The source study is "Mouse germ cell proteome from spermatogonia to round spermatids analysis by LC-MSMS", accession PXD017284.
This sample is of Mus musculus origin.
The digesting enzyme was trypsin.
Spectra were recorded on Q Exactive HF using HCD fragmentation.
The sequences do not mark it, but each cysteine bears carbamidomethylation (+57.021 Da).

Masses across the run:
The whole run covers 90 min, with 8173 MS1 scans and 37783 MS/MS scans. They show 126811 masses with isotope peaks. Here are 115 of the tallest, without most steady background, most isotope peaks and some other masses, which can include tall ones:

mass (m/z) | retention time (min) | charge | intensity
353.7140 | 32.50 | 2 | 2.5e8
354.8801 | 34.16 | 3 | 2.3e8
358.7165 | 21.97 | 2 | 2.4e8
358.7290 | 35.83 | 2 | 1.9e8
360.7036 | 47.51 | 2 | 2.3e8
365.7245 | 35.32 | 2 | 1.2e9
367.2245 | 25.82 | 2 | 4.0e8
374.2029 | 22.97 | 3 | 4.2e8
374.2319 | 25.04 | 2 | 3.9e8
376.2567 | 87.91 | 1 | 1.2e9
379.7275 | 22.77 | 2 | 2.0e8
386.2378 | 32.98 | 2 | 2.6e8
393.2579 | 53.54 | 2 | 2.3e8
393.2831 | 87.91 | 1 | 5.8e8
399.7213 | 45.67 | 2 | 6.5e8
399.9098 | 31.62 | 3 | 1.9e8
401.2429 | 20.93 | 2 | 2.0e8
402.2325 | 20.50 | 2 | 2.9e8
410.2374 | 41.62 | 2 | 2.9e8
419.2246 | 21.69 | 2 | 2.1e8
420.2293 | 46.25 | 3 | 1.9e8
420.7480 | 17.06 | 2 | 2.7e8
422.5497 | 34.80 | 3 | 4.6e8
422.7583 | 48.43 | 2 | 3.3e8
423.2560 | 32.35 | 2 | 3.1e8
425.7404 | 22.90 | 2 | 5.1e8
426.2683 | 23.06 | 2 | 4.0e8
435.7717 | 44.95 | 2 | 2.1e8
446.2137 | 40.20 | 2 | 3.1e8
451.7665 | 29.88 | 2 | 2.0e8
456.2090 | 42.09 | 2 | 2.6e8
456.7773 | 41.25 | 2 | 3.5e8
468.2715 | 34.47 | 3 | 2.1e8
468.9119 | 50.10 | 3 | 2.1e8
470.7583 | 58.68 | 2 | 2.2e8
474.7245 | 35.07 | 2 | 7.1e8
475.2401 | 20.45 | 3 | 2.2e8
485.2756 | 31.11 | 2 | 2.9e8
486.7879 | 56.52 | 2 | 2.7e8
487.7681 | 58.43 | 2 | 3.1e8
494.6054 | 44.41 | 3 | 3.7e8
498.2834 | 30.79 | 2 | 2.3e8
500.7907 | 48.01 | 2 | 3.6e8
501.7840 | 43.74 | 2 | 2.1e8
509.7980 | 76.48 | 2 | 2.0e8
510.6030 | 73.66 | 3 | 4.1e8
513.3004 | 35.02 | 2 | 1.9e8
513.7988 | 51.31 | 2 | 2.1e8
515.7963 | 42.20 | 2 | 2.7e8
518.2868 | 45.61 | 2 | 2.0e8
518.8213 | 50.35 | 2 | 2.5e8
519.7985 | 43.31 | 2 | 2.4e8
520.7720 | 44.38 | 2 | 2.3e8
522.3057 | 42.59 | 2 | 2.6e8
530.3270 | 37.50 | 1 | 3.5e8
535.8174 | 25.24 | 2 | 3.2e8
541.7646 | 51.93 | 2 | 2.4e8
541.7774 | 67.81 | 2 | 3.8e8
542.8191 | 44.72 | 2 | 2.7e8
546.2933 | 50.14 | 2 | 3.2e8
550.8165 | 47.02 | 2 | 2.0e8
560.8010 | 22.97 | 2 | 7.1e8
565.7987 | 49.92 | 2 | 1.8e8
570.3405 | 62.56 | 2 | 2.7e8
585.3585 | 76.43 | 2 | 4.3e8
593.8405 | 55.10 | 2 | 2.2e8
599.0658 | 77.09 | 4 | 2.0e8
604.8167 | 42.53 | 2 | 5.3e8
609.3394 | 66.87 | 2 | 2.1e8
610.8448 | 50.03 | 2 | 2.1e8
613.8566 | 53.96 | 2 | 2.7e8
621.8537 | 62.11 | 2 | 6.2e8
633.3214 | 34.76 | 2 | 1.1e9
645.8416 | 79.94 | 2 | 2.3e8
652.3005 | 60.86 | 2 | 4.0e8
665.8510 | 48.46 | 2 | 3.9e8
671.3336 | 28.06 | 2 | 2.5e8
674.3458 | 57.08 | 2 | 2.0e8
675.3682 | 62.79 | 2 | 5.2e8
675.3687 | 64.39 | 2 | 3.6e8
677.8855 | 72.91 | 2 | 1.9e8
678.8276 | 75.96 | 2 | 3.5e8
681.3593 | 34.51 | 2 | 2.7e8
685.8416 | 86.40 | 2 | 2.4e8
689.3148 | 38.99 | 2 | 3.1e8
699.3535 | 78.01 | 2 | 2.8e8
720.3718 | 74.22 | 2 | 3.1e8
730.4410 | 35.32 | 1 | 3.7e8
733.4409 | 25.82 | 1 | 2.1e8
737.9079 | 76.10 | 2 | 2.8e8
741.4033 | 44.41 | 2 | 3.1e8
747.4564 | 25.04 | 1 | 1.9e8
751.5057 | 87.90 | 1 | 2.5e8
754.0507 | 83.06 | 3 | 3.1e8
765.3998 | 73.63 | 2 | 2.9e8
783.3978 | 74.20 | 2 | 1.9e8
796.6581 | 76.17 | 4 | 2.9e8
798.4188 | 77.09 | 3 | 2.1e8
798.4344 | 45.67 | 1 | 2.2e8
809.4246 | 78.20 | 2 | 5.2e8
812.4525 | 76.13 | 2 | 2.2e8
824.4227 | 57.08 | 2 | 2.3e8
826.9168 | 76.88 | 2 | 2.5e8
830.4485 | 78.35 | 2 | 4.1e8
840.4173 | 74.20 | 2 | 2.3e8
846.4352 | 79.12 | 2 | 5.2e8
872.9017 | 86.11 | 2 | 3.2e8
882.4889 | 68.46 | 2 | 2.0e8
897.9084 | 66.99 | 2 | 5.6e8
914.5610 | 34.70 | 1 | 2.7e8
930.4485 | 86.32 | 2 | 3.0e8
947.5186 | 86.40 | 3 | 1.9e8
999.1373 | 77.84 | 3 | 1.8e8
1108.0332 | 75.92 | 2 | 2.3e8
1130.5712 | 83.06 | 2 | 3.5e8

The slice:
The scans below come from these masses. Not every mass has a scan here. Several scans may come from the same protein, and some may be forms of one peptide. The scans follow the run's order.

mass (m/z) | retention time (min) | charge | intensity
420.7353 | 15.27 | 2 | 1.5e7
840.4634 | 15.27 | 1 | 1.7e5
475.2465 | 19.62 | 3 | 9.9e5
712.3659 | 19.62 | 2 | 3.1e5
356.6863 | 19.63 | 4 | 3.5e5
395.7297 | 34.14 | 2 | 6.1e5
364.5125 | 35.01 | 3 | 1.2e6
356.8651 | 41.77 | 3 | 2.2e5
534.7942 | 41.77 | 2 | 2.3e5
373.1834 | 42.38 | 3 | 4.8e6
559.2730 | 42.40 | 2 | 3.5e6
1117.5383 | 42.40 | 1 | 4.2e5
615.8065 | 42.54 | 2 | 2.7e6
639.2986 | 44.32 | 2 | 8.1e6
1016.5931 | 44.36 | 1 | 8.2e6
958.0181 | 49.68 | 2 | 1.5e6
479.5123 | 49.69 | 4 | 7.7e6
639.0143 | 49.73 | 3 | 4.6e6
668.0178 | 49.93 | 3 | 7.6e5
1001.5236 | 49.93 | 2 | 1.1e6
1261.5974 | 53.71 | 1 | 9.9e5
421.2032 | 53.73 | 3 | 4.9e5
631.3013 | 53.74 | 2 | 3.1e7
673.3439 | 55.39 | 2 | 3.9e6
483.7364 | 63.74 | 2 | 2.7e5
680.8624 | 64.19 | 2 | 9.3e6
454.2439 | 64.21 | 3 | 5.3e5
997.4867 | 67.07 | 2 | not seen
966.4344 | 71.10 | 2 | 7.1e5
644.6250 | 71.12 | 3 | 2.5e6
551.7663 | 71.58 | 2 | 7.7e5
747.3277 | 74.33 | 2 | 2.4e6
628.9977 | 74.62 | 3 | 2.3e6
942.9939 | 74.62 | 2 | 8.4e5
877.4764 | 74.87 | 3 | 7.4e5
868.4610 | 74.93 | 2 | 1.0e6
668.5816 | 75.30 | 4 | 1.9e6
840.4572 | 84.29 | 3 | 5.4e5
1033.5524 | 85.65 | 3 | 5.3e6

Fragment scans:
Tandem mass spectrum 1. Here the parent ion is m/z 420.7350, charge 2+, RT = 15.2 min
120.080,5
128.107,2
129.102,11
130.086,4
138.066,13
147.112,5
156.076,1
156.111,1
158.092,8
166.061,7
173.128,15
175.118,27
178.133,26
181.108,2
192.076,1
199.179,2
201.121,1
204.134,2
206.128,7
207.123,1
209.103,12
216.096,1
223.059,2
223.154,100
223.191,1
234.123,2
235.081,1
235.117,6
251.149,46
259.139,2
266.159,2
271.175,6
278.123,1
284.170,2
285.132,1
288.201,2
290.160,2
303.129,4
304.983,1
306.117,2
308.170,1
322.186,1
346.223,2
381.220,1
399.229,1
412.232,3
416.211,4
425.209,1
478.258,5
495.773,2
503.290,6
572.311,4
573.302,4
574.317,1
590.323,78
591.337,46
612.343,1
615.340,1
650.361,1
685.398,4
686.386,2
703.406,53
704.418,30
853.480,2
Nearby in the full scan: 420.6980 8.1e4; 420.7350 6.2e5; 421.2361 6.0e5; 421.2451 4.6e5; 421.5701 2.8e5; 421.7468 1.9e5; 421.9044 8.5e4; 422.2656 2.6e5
Fragment ions:
mz,ion
158.092,y1-NH3
173.128,internal LS-CO
175.118,y1
201.121,internal LS
216.096,internal SQ
223.154,a2
251.149,b2
271.175,y2-NH3
288.201,y2
303.129,internal SSQ
399.229,y3-NH3
416.211,internal LSSQ
425.209,b4
503.290,y4
572.311,y5-H2O
573.302,y5-NH3
590.323,y5
685.398,y6-H2O
686.386,y6-NH3
703.406,y6
Peptide call: HLSSQLR
Certainty: 99%

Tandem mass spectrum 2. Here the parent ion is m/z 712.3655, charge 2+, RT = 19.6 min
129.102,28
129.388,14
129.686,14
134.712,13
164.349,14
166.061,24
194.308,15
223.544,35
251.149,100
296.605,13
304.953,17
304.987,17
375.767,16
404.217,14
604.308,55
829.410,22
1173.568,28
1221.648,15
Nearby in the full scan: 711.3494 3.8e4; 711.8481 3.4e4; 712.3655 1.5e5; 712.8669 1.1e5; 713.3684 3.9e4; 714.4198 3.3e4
Fragment ions:
mz,ion
129.102,y1-H2O
251.149,b2
604.308,y5
829.410,y7
1173.568,y10
Peptide call: LHSEKPQPSSWK
Certainty: 90%

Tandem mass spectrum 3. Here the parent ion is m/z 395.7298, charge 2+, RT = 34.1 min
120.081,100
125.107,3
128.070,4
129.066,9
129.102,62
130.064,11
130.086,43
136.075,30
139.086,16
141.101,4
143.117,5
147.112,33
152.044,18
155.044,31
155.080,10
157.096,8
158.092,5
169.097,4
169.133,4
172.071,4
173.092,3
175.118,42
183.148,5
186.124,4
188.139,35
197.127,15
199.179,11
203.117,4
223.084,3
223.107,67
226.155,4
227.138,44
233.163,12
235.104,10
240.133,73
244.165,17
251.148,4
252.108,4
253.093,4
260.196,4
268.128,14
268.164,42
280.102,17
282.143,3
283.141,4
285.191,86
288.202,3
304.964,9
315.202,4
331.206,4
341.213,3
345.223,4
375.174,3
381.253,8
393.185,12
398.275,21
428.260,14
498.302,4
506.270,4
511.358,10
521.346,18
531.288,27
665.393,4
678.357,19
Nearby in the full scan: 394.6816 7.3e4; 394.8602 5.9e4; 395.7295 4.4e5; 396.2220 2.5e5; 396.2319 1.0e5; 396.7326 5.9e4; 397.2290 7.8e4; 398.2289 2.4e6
Fragment ions: no assignments
Peptide call: unknown

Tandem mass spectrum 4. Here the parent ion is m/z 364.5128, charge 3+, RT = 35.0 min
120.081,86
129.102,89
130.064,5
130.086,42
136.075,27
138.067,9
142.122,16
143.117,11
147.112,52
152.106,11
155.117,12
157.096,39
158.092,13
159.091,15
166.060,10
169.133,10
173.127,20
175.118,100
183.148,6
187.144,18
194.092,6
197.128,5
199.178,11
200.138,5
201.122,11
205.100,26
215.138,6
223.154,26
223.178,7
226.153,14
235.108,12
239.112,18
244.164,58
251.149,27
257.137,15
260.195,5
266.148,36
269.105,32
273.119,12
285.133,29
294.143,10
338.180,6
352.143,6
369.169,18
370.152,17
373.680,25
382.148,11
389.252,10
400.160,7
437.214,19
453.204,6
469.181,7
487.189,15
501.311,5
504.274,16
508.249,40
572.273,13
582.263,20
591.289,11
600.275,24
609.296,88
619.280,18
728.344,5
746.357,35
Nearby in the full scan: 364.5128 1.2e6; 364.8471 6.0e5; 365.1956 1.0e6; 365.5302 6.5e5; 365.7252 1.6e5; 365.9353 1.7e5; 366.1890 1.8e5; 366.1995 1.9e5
Fragment ions:
mz,ion
120.081,F immonium
158.092,y1-NH3
175.118,y1
187.144,a2
197.128,b2-H2O
215.138,b2
273.119,y2-NH3
352.143,internal TMH-H2O
370.152,internal TMH
373.680,y6^2+
437.214,y3
508.249,y4
591.289,y5-H2O
609.296,y5
728.344,y6-H2O
746.357,y6
Peptide call: LTMHTAFDR
Certainty: 99%

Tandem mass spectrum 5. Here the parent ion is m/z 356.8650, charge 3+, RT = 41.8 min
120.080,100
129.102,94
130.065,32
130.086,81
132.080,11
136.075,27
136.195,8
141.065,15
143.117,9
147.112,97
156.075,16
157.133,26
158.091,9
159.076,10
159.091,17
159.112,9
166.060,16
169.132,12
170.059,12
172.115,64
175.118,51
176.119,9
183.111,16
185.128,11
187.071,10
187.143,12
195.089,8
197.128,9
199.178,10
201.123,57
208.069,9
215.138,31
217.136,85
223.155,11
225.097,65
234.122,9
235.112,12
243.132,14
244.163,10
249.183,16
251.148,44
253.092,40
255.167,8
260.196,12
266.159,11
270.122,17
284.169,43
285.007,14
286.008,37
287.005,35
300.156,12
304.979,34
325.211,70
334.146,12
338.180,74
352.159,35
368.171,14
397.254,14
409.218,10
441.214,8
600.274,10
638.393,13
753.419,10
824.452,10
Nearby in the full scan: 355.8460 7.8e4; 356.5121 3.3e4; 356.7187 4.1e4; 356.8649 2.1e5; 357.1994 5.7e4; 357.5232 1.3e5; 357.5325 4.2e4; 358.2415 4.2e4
Fragment ions:
mz,ion
129.102,y1-H2O
130.086,y1-NH3
147.112,y1
217.136,a2
266.159,y2-H2O
284.169,y2
397.254,y3
638.393,y5
753.419,y6
824.452,y7
Peptide call: MIADLQLHK
Certainty: 99%

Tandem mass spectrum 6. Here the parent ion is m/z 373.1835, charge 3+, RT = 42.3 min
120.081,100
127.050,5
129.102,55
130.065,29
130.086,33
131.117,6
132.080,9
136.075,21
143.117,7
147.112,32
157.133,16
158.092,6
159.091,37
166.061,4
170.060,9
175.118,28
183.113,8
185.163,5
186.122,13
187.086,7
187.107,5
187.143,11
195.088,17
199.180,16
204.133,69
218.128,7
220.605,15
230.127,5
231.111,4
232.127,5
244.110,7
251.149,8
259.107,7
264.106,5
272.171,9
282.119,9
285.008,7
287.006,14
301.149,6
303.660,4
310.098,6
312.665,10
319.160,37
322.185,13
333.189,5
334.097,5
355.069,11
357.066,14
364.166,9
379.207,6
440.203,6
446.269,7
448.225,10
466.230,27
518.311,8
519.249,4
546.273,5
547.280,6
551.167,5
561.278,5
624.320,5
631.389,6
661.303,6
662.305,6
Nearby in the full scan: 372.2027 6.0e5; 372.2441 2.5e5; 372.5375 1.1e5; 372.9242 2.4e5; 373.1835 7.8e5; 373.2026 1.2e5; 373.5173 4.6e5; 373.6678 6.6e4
Fragment ions:
mz,ion
120.081,F immonium
129.102,y1-H2O
130.086,y1-NH3
147.112,y1
157.133,a2
159.091,W immonium
186.122,y2-H2O
187.107,y2-NH3
195.088,internal HG
204.133,y2
251.149,internal LH
264.106,internal HGS-H2O
282.119,internal HGS
301.149,y3-H2O
319.160,y3
322.185,b3
379.207,b4
448.225,b5-H2O
466.230,y4
Peptide call: ALHGSWFDGK
Certainty: 99%

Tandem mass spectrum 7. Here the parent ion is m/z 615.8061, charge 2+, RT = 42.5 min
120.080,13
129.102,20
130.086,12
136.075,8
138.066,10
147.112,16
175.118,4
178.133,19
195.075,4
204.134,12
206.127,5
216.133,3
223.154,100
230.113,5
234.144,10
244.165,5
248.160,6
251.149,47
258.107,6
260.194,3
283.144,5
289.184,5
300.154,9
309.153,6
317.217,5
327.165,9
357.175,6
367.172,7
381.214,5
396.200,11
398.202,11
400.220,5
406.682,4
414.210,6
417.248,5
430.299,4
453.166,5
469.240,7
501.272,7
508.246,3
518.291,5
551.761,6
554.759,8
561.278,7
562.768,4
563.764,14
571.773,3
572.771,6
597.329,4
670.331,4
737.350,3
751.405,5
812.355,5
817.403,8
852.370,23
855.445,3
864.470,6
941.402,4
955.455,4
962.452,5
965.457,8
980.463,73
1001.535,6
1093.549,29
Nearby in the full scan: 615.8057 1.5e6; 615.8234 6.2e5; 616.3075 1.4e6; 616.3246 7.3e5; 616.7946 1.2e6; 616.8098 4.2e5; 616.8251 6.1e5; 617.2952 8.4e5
Fragment ions:
mz,ion
120.080,F immonium
129.102,y1-H2O
130.086,y1-NH3
136.075,Y immonium
147.112,y1
223.154,a2
248.160,y2
251.149,b2
396.200,b3-H2O
414.210,b3
561.278,b4
670.331,y6
817.403,y7
962.452,y8-H2O
980.463,y8
1093.549,y9
Peptide call: HIYFITGETK with a sodium ion in place of a proton (+21.982 Da); the site is not settled
Certainty: 90%

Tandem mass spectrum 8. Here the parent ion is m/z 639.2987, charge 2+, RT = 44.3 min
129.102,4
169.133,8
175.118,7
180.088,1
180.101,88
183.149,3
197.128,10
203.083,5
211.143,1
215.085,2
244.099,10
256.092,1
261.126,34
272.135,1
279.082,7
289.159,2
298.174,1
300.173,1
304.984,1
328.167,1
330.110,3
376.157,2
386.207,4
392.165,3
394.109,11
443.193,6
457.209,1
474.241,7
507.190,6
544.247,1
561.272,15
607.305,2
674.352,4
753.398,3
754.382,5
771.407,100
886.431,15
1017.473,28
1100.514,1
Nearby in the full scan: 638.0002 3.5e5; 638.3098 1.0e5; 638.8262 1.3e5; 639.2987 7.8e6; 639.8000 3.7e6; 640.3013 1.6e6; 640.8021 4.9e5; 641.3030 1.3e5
Fragment ions:
mz,ion
175.118,y1
183.149,internal PL-CO
197.128,b2-CH4SO
211.143,internal PL
261.126,b2
272.135,y2-NH3
279.082,internal M(ox)M
289.159,y2
298.174,internal PLS
328.167,b3-CH4SO
386.207,y7^2+
392.165,b3
394.109,internal M(ox)MD
443.193,b4-CH4SO
457.209,y4-NH3
474.241,y4
507.190,b4
544.247,y5-NH3
561.272,y5
674.352,y6
753.398,y7-H2O
754.382,y7-NH3
771.407,y7
886.431,y8
1017.473,y9
1100.514,y10-CH4SO
Peptide call: LM(ox)MDPLSGQNR
Certainty: 99%

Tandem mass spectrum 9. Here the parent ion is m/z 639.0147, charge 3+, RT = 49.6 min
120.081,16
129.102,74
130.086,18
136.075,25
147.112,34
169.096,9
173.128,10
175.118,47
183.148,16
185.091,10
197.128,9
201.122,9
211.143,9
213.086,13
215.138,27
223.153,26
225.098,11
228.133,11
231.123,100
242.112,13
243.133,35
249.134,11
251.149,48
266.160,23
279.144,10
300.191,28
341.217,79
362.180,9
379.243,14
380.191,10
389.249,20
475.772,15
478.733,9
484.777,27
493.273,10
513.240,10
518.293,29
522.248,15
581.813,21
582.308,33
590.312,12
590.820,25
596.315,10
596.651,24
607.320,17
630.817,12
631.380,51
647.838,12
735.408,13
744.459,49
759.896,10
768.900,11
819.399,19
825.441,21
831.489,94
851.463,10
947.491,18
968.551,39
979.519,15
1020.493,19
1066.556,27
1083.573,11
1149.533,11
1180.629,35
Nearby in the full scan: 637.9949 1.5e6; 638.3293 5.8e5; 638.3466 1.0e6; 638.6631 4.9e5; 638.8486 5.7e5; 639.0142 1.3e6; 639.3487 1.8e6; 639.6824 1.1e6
Fragment ions:
mz,ion
173.128,internal SI-CO
175.118,y1
185.091,internal PD-CO
197.128,internal TL-H2O
201.122,internal SI
213.086,internal PD
215.138,internal TL
223.153,internal HL-CO
225.098,internal HS
228.133,internal IN
243.133,internal LE
249.134,b2-NH3
251.149,internal HL
266.160,b2
362.180,internal HLE-H2O
379.243,b3
380.191,internal HLE
389.249,y3
475.772,y8-H2O^2+
484.777,y8^2+
493.273,internal HLEI
518.293,y4
581.813,y10-H2O^2+
582.308,y10-NH3^2+
590.820,y10^2+
596.315,y15^3+
631.380,y5
647.838,y11^2+
735.408,b6
744.459,y6
759.896,y13-H2O^2+
768.900,y13^2+
825.441,y14^2+
831.489,y7
947.491,b8
968.551,y8
1083.573,y9
1180.629,y10
Peptide call: KHLEINPDHSIIETLR
Certainty: 99%

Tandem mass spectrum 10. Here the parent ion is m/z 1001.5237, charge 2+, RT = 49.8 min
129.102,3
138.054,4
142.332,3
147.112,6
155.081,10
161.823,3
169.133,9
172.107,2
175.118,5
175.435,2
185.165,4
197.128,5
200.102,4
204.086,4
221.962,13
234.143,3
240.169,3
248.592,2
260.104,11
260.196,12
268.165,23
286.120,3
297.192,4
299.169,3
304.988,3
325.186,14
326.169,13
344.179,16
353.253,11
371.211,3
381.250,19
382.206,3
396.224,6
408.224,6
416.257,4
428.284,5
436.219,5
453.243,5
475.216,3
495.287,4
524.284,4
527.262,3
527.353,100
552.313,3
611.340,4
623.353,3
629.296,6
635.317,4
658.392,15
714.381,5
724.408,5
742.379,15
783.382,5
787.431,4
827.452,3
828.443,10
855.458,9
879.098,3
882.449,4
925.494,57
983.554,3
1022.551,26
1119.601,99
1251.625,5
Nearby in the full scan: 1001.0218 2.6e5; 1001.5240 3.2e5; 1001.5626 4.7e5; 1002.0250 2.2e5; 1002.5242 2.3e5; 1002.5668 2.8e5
Fragment ions:
mz,ion
129.102,y1-H2O
147.112,y1
234.143,y2
260.104,b2
268.165,internal AVP
299.169,internal VQA
325.186,internal PVQ
382.206,internal GPVQ
396.224,internal PVQA
783.382,b8
827.452,y17-NH3^2+
828.443,y8
882.449,b9
925.494,y9
1022.551,y10
1119.601,y11
Peptide call: MQAGPVQAVPPPPPVATESK as its M+1 isotope
Certainty: 80%

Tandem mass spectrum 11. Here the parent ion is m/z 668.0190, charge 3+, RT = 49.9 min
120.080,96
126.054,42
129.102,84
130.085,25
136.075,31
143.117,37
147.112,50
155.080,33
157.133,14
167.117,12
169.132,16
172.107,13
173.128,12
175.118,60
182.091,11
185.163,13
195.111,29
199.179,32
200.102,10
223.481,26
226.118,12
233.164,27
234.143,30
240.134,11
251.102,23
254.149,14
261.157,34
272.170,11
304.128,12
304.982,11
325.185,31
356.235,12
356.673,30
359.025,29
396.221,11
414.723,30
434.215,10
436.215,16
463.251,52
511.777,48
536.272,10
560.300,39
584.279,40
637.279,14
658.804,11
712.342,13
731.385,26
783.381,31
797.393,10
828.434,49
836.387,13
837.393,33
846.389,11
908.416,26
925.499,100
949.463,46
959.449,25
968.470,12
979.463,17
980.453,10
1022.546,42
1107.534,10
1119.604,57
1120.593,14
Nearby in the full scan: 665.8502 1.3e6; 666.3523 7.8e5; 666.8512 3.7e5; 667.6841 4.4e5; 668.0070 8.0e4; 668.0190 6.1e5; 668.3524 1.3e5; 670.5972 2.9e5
Fragment ions:
mz,ion
129.102,y1-H2O
130.085,y1-NH3
147.112,y1
226.118,internal AGP
234.143,y2
254.149,internal GPV
325.185,internal PVQ
396.221,internal PVQA
414.723,y8^2+
463.251,y9^2+
511.777,y10^2+
560.300,y11^2+
584.279,b6
712.342,b7
731.385,y7
783.381,b8
828.434,y8
925.499,y9
1022.546,y10
1119.604,y11
Peptide call: MQAGPVQAVPPPPPVATESK as its M+1 isotope
Certainty: 99%

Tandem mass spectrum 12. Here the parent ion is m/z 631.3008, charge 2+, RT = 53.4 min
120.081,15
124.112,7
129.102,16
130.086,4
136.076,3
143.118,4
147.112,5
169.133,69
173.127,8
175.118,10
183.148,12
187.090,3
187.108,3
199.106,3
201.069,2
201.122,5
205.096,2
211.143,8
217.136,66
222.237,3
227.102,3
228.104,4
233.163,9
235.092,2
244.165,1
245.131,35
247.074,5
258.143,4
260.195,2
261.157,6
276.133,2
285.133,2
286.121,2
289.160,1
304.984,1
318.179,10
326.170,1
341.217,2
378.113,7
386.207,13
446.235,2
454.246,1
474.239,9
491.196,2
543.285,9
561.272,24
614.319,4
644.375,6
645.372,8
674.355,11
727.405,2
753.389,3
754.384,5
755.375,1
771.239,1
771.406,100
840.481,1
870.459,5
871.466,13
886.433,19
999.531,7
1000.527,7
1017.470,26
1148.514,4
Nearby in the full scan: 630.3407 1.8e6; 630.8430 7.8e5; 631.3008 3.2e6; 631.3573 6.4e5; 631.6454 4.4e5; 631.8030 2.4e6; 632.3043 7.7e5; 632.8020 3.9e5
Compared with scan 8, the neutral mass is about 16.00 Da lighter. Shared peaks include that scan's y2, y4, y5, y6, y7, y7^2+, y8 and y9. Moved by the same mass: that scan's b2 to 245.131, b4 to 491.196.
Fragment ions:
mz,ion
173.127,internal LS-CO
175.118,y1
183.148,internal PL-CO
201.122,internal LS
211.143,internal PL
217.136,a2
245.131,b2
247.074,internal MD
258.143,internal LSG
289.160,y2
326.170,internal DPL
378.113,internal MMD
386.207,y7^2+
474.239,y4
491.196,b4
561.272,y5
674.355,y6
753.389,y7-H2O
754.384,y7-NH3
771.406,y7
886.433,y8
1017.470,y9
1148.514,y10
Peptide call: LMMDPLSGQNR
Certainty: 99%

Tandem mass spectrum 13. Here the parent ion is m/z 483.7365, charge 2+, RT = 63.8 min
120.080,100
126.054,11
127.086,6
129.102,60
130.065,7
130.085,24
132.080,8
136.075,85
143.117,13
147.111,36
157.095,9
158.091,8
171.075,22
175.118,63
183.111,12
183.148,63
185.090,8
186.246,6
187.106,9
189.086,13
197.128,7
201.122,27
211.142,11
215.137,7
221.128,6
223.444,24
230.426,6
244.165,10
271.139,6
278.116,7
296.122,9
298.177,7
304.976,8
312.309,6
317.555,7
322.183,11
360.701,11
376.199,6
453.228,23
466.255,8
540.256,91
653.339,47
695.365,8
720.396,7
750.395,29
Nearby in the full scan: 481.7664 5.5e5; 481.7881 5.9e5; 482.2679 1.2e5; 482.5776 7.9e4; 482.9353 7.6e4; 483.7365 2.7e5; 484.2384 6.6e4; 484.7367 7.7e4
Fragment ions:
mz,ion
120.080,F immonium
157.095,internal SP-CO
158.091,y1-NH3
175.118,y1
183.111,internal LS-H2O
183.148,internal PL-CO
185.090,internal SP
189.086,a2
201.122,internal LS
211.142,internal PL
296.122,b3-H2O
322.183,y2
453.228,y3
540.256,y4
653.339,y5
750.395,y6
Peptide call: ESPLSMFR
Certainty: 99%

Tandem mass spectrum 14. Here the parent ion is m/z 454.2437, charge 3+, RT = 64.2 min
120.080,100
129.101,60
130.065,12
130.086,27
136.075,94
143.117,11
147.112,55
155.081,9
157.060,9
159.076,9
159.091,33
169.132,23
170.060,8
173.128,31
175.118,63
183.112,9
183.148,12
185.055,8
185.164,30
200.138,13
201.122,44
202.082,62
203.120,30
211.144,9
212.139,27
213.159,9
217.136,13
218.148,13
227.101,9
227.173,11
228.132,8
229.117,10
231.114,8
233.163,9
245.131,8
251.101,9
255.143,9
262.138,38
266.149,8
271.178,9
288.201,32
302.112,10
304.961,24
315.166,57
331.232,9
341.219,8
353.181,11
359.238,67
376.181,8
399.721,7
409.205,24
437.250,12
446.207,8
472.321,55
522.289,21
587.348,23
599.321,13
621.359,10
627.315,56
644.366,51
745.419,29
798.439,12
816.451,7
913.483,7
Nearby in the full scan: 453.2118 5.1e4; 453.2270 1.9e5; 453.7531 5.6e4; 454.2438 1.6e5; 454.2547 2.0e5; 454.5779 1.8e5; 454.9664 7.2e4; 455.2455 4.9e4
Fragment ions:
mz,ion
175.118,y1
185.055,b2-NH3
202.082,b2
271.178,y2-NH3
288.201,y2
315.166,b3
359.238,y3
399.721,y8-H2O^2+
446.207,b4
472.321,y4
587.348,y5
644.366,y6
745.419,y7
798.439,y8-H2O
816.451,y8
Peptide call: SNLMVATGDLAIR
Certainty: 99%

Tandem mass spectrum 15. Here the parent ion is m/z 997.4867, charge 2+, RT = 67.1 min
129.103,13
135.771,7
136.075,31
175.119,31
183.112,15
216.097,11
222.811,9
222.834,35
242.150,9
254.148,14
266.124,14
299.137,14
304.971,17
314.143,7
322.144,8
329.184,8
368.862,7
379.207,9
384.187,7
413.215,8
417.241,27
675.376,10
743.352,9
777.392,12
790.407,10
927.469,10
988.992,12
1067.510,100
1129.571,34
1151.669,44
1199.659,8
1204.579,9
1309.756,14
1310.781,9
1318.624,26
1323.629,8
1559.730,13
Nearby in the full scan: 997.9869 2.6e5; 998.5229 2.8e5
Fragment ions:
mz,ion
136.075,Y immonium
175.119,y1
183.112,b2-H2O
242.150,internal GAL
254.148,b3-H2O
417.241,y3
743.352,y12-NH3^2+
790.407,b8
927.469,b9
988.992,prec-NH3^2+
1067.510,y8
1204.579,y9
1318.624,y10
1559.730,y13
Peptide call: ISAYGALNHPYFQDLER
Certainty: 90%

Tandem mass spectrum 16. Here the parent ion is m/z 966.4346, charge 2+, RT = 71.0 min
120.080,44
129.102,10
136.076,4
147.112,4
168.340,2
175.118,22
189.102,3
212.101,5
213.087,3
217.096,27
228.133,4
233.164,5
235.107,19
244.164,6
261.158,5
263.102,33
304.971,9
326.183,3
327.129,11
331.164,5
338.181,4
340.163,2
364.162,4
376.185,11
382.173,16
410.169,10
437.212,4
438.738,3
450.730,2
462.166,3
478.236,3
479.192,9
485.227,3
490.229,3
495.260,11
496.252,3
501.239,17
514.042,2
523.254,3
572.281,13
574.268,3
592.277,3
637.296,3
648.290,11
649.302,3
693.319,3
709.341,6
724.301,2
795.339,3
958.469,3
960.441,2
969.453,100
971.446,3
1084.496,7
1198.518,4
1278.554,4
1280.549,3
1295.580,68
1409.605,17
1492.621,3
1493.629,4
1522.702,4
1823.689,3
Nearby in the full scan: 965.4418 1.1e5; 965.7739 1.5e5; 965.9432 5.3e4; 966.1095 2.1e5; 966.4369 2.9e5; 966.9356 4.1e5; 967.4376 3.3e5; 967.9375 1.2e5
Fragment ions:
mz,ion
120.080,F immonium
136.076,Y immonium
175.118,y1
212.101,internal NP
213.087,internal DP
228.133,internal LN
233.164,internal FL-CO
235.107,a2
261.158,internal FL
263.102,b2
327.129,internal PND
338.181,y2
376.185,internal N(deam)FL
382.173,a3
410.169,b3
485.227,y7^2+
490.229,internal N(deam)FLN
495.260,a4
501.239,y3
523.254,b4
572.281,y4
637.296,b5
648.290,y10^2+
709.341,y5
724.301,internal PNDPYH
795.339,internal PYHAYY
969.453,y7
1198.518,y9
1278.554,y10-NH3
1295.580,y10
1409.605,y11
1522.702,y12
Peptide call: FN(deam)FLNPNDPYHAYYR
Certainty: 98%

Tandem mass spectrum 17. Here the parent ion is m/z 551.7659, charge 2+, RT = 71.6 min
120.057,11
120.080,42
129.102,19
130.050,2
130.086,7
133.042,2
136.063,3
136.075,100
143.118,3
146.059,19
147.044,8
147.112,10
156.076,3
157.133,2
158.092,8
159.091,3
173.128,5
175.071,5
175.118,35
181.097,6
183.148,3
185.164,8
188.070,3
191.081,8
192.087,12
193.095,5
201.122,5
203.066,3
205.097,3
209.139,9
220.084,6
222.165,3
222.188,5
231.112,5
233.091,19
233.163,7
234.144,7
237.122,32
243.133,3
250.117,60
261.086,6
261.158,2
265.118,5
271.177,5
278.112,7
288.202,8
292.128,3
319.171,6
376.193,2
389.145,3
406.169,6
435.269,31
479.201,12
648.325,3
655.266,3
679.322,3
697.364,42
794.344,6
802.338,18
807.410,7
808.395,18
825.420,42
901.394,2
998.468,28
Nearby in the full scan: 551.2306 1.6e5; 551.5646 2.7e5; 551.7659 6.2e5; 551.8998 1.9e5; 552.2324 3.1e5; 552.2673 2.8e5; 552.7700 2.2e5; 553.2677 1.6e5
Fragment ions:
mz,ion
120.080,F immonium
136.075,Y immonium
158.092,y1-NH3
175.118,y1
233.163,internal FL-CO
250.117,a2
261.086,b2-NH3
261.158,internal FL
271.177,y2-NH3
278.112,b2
288.202,y2
292.128,internal YQ
389.145,b3-NH3
406.169,b3
435.269,y3
697.364,y5
807.410,y6-H2O
808.395,y6-NH3
825.420,y6
Peptide call: NYQFDFLR
Certainty: 98%

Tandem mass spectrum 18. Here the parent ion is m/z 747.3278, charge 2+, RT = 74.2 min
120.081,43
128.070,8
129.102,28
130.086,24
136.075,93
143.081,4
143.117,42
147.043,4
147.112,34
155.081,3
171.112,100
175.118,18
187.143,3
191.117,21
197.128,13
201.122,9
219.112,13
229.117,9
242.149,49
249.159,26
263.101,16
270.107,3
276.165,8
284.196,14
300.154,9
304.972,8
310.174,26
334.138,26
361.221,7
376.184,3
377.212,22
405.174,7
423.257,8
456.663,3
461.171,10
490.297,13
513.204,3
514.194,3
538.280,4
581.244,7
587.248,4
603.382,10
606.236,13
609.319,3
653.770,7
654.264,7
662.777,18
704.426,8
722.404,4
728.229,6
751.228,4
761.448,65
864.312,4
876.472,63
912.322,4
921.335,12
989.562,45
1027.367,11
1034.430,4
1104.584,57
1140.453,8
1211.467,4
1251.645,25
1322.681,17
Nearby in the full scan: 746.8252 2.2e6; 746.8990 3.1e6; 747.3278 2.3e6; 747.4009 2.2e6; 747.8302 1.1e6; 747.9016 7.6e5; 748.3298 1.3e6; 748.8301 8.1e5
Fragment ions: no assignments
Peptide call: not identified

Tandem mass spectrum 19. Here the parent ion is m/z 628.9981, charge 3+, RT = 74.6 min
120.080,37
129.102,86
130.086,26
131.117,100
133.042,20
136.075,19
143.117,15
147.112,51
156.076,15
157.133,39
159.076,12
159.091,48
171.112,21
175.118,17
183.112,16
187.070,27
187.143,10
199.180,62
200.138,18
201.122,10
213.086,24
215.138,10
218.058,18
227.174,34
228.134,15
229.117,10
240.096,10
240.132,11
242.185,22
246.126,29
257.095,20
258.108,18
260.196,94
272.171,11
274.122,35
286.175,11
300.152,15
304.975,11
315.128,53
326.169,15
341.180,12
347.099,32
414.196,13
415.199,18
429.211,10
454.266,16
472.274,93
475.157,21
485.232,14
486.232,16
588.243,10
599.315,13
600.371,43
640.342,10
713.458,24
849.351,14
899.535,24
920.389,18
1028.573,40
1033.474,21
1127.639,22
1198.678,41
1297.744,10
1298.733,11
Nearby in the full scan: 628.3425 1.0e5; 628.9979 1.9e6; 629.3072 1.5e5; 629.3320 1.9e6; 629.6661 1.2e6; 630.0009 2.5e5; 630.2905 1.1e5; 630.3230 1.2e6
Fragment ions:
mz,ion
129.102,y1-H2O
130.086,y1-NH3
133.042,C(cam) immonium
147.112,y1
159.091,W immonium
242.185,y2-H2O
246.126,a2
260.196,y2
274.122,b2
300.152,internal AVE
315.128,internal GEQ
326.169,internal PDL
341.180,internal KPD
347.099,internal CGE
414.196,internal GEQV
415.199,internal VEW
429.211,internal EWL
454.266,y4-H2O
472.274,y4
475.157,internal CGEQ
486.232,internal AVEW
588.243,b5
600.371,y5
713.458,y6
899.535,y7
1028.573,y8
1127.639,y9
1198.678,y10
1297.744,y11
Peptide call: LCGEQVAVEWLKPDLK
Certainty: 99%

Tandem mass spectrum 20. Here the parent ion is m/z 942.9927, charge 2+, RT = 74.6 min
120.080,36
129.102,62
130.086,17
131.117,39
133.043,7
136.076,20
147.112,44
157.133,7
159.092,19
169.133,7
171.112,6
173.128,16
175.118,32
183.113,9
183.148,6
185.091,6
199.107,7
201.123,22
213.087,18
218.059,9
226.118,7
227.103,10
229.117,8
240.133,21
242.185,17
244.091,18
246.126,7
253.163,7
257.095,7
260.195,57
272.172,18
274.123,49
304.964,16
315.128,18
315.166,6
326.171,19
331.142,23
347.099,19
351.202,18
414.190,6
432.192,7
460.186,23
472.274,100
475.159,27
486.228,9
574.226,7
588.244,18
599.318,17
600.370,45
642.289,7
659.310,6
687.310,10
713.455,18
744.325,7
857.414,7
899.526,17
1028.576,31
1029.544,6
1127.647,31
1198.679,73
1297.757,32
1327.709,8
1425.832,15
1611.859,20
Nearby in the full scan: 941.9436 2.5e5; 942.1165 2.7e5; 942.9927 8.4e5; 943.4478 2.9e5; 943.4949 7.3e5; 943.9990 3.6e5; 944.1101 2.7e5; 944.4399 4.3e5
Same neutral mass as scan 19, at another charge and at about the same time. Shared peaks include that scan's y4, y5, y6, y7, y8, y9, y10 and y11.
Fragment ions:
mz,ion
129.102,y1-H2O
130.086,y1-NH3
133.043,C(cam) immonium
147.112,y1
159.092,W immonium
171.112,internal VA
185.091,internal PD-CO
201.123,internal VE-CO
213.087,internal PD
218.059,internal CG
229.117,internal VE
242.185,y2-H2O
246.126,a2
260.195,y2
274.123,b2
315.128,internal GEQ
326.171,internal PDL
331.142,b3
347.099,internal CGE
432.192,a4
460.186,b4
472.274,y4
475.159,internal CGEQ
588.244,b5
600.370,y5
687.310,b6
713.455,y6
857.414,b8
899.526,y7
1028.576,y8
1127.647,y9
1198.679,y10
1297.757,y11
1611.859,y14
Peptide call: LCGEQVAVEWLKPDLK
Certainty: 99%

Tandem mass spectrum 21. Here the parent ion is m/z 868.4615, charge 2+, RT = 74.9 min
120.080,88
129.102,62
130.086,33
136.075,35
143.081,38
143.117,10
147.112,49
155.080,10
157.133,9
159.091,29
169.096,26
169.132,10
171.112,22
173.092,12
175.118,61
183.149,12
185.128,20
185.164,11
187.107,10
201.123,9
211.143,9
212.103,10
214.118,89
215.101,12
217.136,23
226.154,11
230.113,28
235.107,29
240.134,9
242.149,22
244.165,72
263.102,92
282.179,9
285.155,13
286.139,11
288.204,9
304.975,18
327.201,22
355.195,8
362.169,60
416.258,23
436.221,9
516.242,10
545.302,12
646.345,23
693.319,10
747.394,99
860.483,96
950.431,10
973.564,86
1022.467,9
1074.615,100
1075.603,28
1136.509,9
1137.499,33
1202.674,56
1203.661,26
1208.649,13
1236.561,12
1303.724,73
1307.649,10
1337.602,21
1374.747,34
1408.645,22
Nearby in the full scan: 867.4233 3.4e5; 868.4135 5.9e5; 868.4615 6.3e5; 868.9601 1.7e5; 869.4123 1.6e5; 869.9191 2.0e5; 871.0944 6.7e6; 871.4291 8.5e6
Fragment ions:
mz,ion
120.080,F immonium
143.117,internal VA-CO
155.080,internal AT-H2O
171.112,internal VA
173.092,internal AT
175.118,y1
187.107,internal DV-CO
212.103,internal TQ-H2O
215.101,internal DV
230.113,internal TQ
235.107,a2
242.149,internal QL
263.102,b2
286.139,internal DVA
288.204,y2
362.169,b3
416.258,y3
516.242,b5-H2O
545.302,y4
646.345,y5
747.394,y6
860.483,y7
973.564,y8
1074.615,y9
1202.674,y10
1303.724,y11
1374.747,y12
Peptide call: FDVATQTLLTTEQLR
Certainty: 99%

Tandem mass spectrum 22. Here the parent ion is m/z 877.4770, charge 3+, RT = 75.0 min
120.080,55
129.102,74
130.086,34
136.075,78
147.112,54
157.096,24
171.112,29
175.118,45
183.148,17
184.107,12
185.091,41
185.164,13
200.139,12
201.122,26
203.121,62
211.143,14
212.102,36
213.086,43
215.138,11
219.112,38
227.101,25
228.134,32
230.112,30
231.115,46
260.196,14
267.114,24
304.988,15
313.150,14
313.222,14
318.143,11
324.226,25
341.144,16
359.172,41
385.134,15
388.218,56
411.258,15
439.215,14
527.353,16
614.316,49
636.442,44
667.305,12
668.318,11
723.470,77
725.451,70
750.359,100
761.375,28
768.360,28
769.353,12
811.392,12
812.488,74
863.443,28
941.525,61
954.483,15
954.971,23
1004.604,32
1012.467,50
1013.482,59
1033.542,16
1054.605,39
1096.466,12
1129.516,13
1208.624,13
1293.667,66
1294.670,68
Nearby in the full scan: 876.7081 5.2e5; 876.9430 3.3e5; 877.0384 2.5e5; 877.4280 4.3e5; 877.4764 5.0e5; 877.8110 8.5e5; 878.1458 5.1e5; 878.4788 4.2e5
Fragment ions:
mz,ion
129.102,y1-H2O
130.086,y1-NH3
147.112,y1
260.196,y2
313.222,b3
324.226,internal PLL
385.134,internal PDGD
411.258,internal PLLS
527.353,y5
636.442,b6
723.470,b7
725.451,y7
812.488,y8
941.525,y9
954.483,y19^2+
1004.604,b10
1054.605,y10
Peptide call: KLAPLLSPPSPDGDSTLESPTGPLLK
Certainty: 90%

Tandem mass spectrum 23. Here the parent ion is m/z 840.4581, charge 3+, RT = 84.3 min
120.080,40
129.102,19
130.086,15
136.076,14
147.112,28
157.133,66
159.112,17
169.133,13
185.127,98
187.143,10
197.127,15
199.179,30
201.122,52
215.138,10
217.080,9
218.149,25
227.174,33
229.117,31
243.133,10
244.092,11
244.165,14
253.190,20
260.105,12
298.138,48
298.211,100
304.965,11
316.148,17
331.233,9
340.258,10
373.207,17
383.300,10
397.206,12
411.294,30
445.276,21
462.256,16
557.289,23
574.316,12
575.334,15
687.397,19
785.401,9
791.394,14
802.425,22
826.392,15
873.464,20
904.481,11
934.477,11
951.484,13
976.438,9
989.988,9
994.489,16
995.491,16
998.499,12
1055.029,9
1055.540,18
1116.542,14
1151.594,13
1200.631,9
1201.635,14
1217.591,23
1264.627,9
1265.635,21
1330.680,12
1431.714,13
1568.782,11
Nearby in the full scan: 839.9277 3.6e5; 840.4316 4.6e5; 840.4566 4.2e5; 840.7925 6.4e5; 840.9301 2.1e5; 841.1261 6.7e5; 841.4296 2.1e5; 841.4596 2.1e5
Fragment ions:
mz,ion
129.102,y1-H2O
130.086,y1-NH3
147.112,y1
157.133,a2
185.127,b2
187.143,internal TL-CO
197.127,internal TL-H2O
199.179,internal LL-CO
201.122,y2-NH3
215.138,internal TL
217.080,internal TD
218.149,y2
227.174,internal LL
229.117,internal DI
243.133,internal LE
244.092,internal DQ
298.211,b3
331.233,y3
340.258,internal LLL
383.300,a4
411.294,b4
445.276,y4
557.289,y5-NH3
574.316,y5
687.397,y6
785.401,y7-NH3
802.425,y7
873.464,y8
989.988,y18-NH3^2+
998.499,y18^2+
1055.029,y19^2+
1116.542,y10
1217.591,y11
1330.680,y12
1431.714,y13
1568.782,y14
Peptide call: ALLLLEGLQHTLTDQADIENIAK
Certainty: 99%

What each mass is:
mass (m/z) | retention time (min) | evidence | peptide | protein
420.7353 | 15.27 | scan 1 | HLSSQLR | Ncapd2
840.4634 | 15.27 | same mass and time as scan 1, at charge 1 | HLSSQLR | Ncapd2
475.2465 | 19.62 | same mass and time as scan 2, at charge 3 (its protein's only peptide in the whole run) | LHSEKPQPSSWK | Zcwpw1 (rests on one peptide)
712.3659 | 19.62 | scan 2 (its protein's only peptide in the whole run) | LHSEKPQPSSWK | Zcwpw1 (rests on one peptide)
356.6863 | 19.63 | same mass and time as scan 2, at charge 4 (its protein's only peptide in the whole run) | LHSEKPQPSSWK | Zcwpw1 (rests on one peptide)
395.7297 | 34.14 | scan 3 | not assigned | -
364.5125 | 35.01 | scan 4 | LTMHTAFDR | Wdfy3
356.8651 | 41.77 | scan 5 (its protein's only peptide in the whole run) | MIADLQLHK | Pank1 (rests on one peptide)
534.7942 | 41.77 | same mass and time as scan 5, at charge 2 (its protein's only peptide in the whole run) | MIADLQLHK | Pank1 (rests on one peptide)
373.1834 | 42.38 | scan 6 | ALHGSWFDGK | Lemd3
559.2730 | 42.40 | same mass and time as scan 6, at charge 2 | ALHGSWFDGK | Lemd3
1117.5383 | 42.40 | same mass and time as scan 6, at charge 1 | ALHGSWFDGK | Lemd3
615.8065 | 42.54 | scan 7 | HIYFITGETK, carrying a sodium ion in place of a proton (+21.982 Da) at an undetermined site | Hsp90aa1
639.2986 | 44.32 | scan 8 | LM(ox)MDPLSGQNR | Hnrnpr
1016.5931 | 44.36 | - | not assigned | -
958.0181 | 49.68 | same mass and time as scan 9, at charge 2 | KHLEINPDHSIIETLR | Hsp90aa1
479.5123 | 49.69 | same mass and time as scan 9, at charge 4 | KHLEINPDHSIIETLR | Hsp90aa1
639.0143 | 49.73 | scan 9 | KHLEINPDHSIIETLR | Hsp90aa1
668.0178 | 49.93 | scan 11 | MQAGPVQAVPPPPPVATESK as its M+1 isotope | Sf3a1
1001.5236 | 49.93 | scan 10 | MQAGPVQAVPPPPPVATESK as its M+1 isotope (uncertain) | Sf3a1, if the peptide is right
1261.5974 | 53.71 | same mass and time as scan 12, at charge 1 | LMMDPLSGQNR | Hnrnpr
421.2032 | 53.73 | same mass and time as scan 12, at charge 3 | LMMDPLSGQNR | Hnrnpr
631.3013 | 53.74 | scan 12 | LMMDPLSGQNR | Hnrnpr
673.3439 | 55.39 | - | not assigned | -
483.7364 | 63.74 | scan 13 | ESPLSMFR | Fgd5
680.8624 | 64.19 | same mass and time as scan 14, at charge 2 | SNLMVATGDLAIR | Ncapd2
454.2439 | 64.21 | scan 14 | SNLMVATGDLAIR | Ncapd2
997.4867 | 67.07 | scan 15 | ISAYGALNHPYFQDLER | Cdk6
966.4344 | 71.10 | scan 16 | FN(deam)FLNPNDPYHAYYR | Sf3a1
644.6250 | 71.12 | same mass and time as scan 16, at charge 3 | FN(deam)FLNPNDPYHAYYR | Sf3a1
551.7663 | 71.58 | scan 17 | NYQFDFLR | Sf3a1
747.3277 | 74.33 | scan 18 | not assigned | -
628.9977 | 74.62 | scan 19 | LCGEQVAVEWLKPDLK | Dnd1
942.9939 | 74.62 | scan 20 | LCGEQVAVEWLKPDLK | Dnd1
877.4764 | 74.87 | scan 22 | KLAPLLSPPSPDGDSTLESPTGPLLK | Lemd3
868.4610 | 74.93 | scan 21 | FDVATQTLLTTEQLR | Aars2
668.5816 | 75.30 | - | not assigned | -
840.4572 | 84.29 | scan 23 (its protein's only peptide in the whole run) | ALLLLEGLQHTLTDQADIENIAK | Ulk1 (rests on one peptide)
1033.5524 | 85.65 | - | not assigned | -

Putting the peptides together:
- Scans 1 and 14: 2 peptides of Condensin complex subunit 1 (Ncapd2, Q8K2Z4). These scans cover residues 36-42 and 1063-1075 of its 1392 residues.
- Scans 6 and 22: 2 peptides of Inner nuclear membrane protein Man1 (Lemd3, Q9WU40). These scans cover residues 373-398 and 860-869 of its 921 residues.
- Scans 7 and 9: 2 peptides of Heat shock protein HSP 90-alpha (Hsp90aa1, P07901). These scans cover residues 491-500 and 633-648 of its 733 residues.
- Scans 11, 16 and 17: 3 peptides of Splicing factor 3A subunit 1 (Sf3a1, Q8K4Z5). These scans cover residues 1-20, 81-95 and 192-199 of its 791 residues. Scan 10 may belong here too.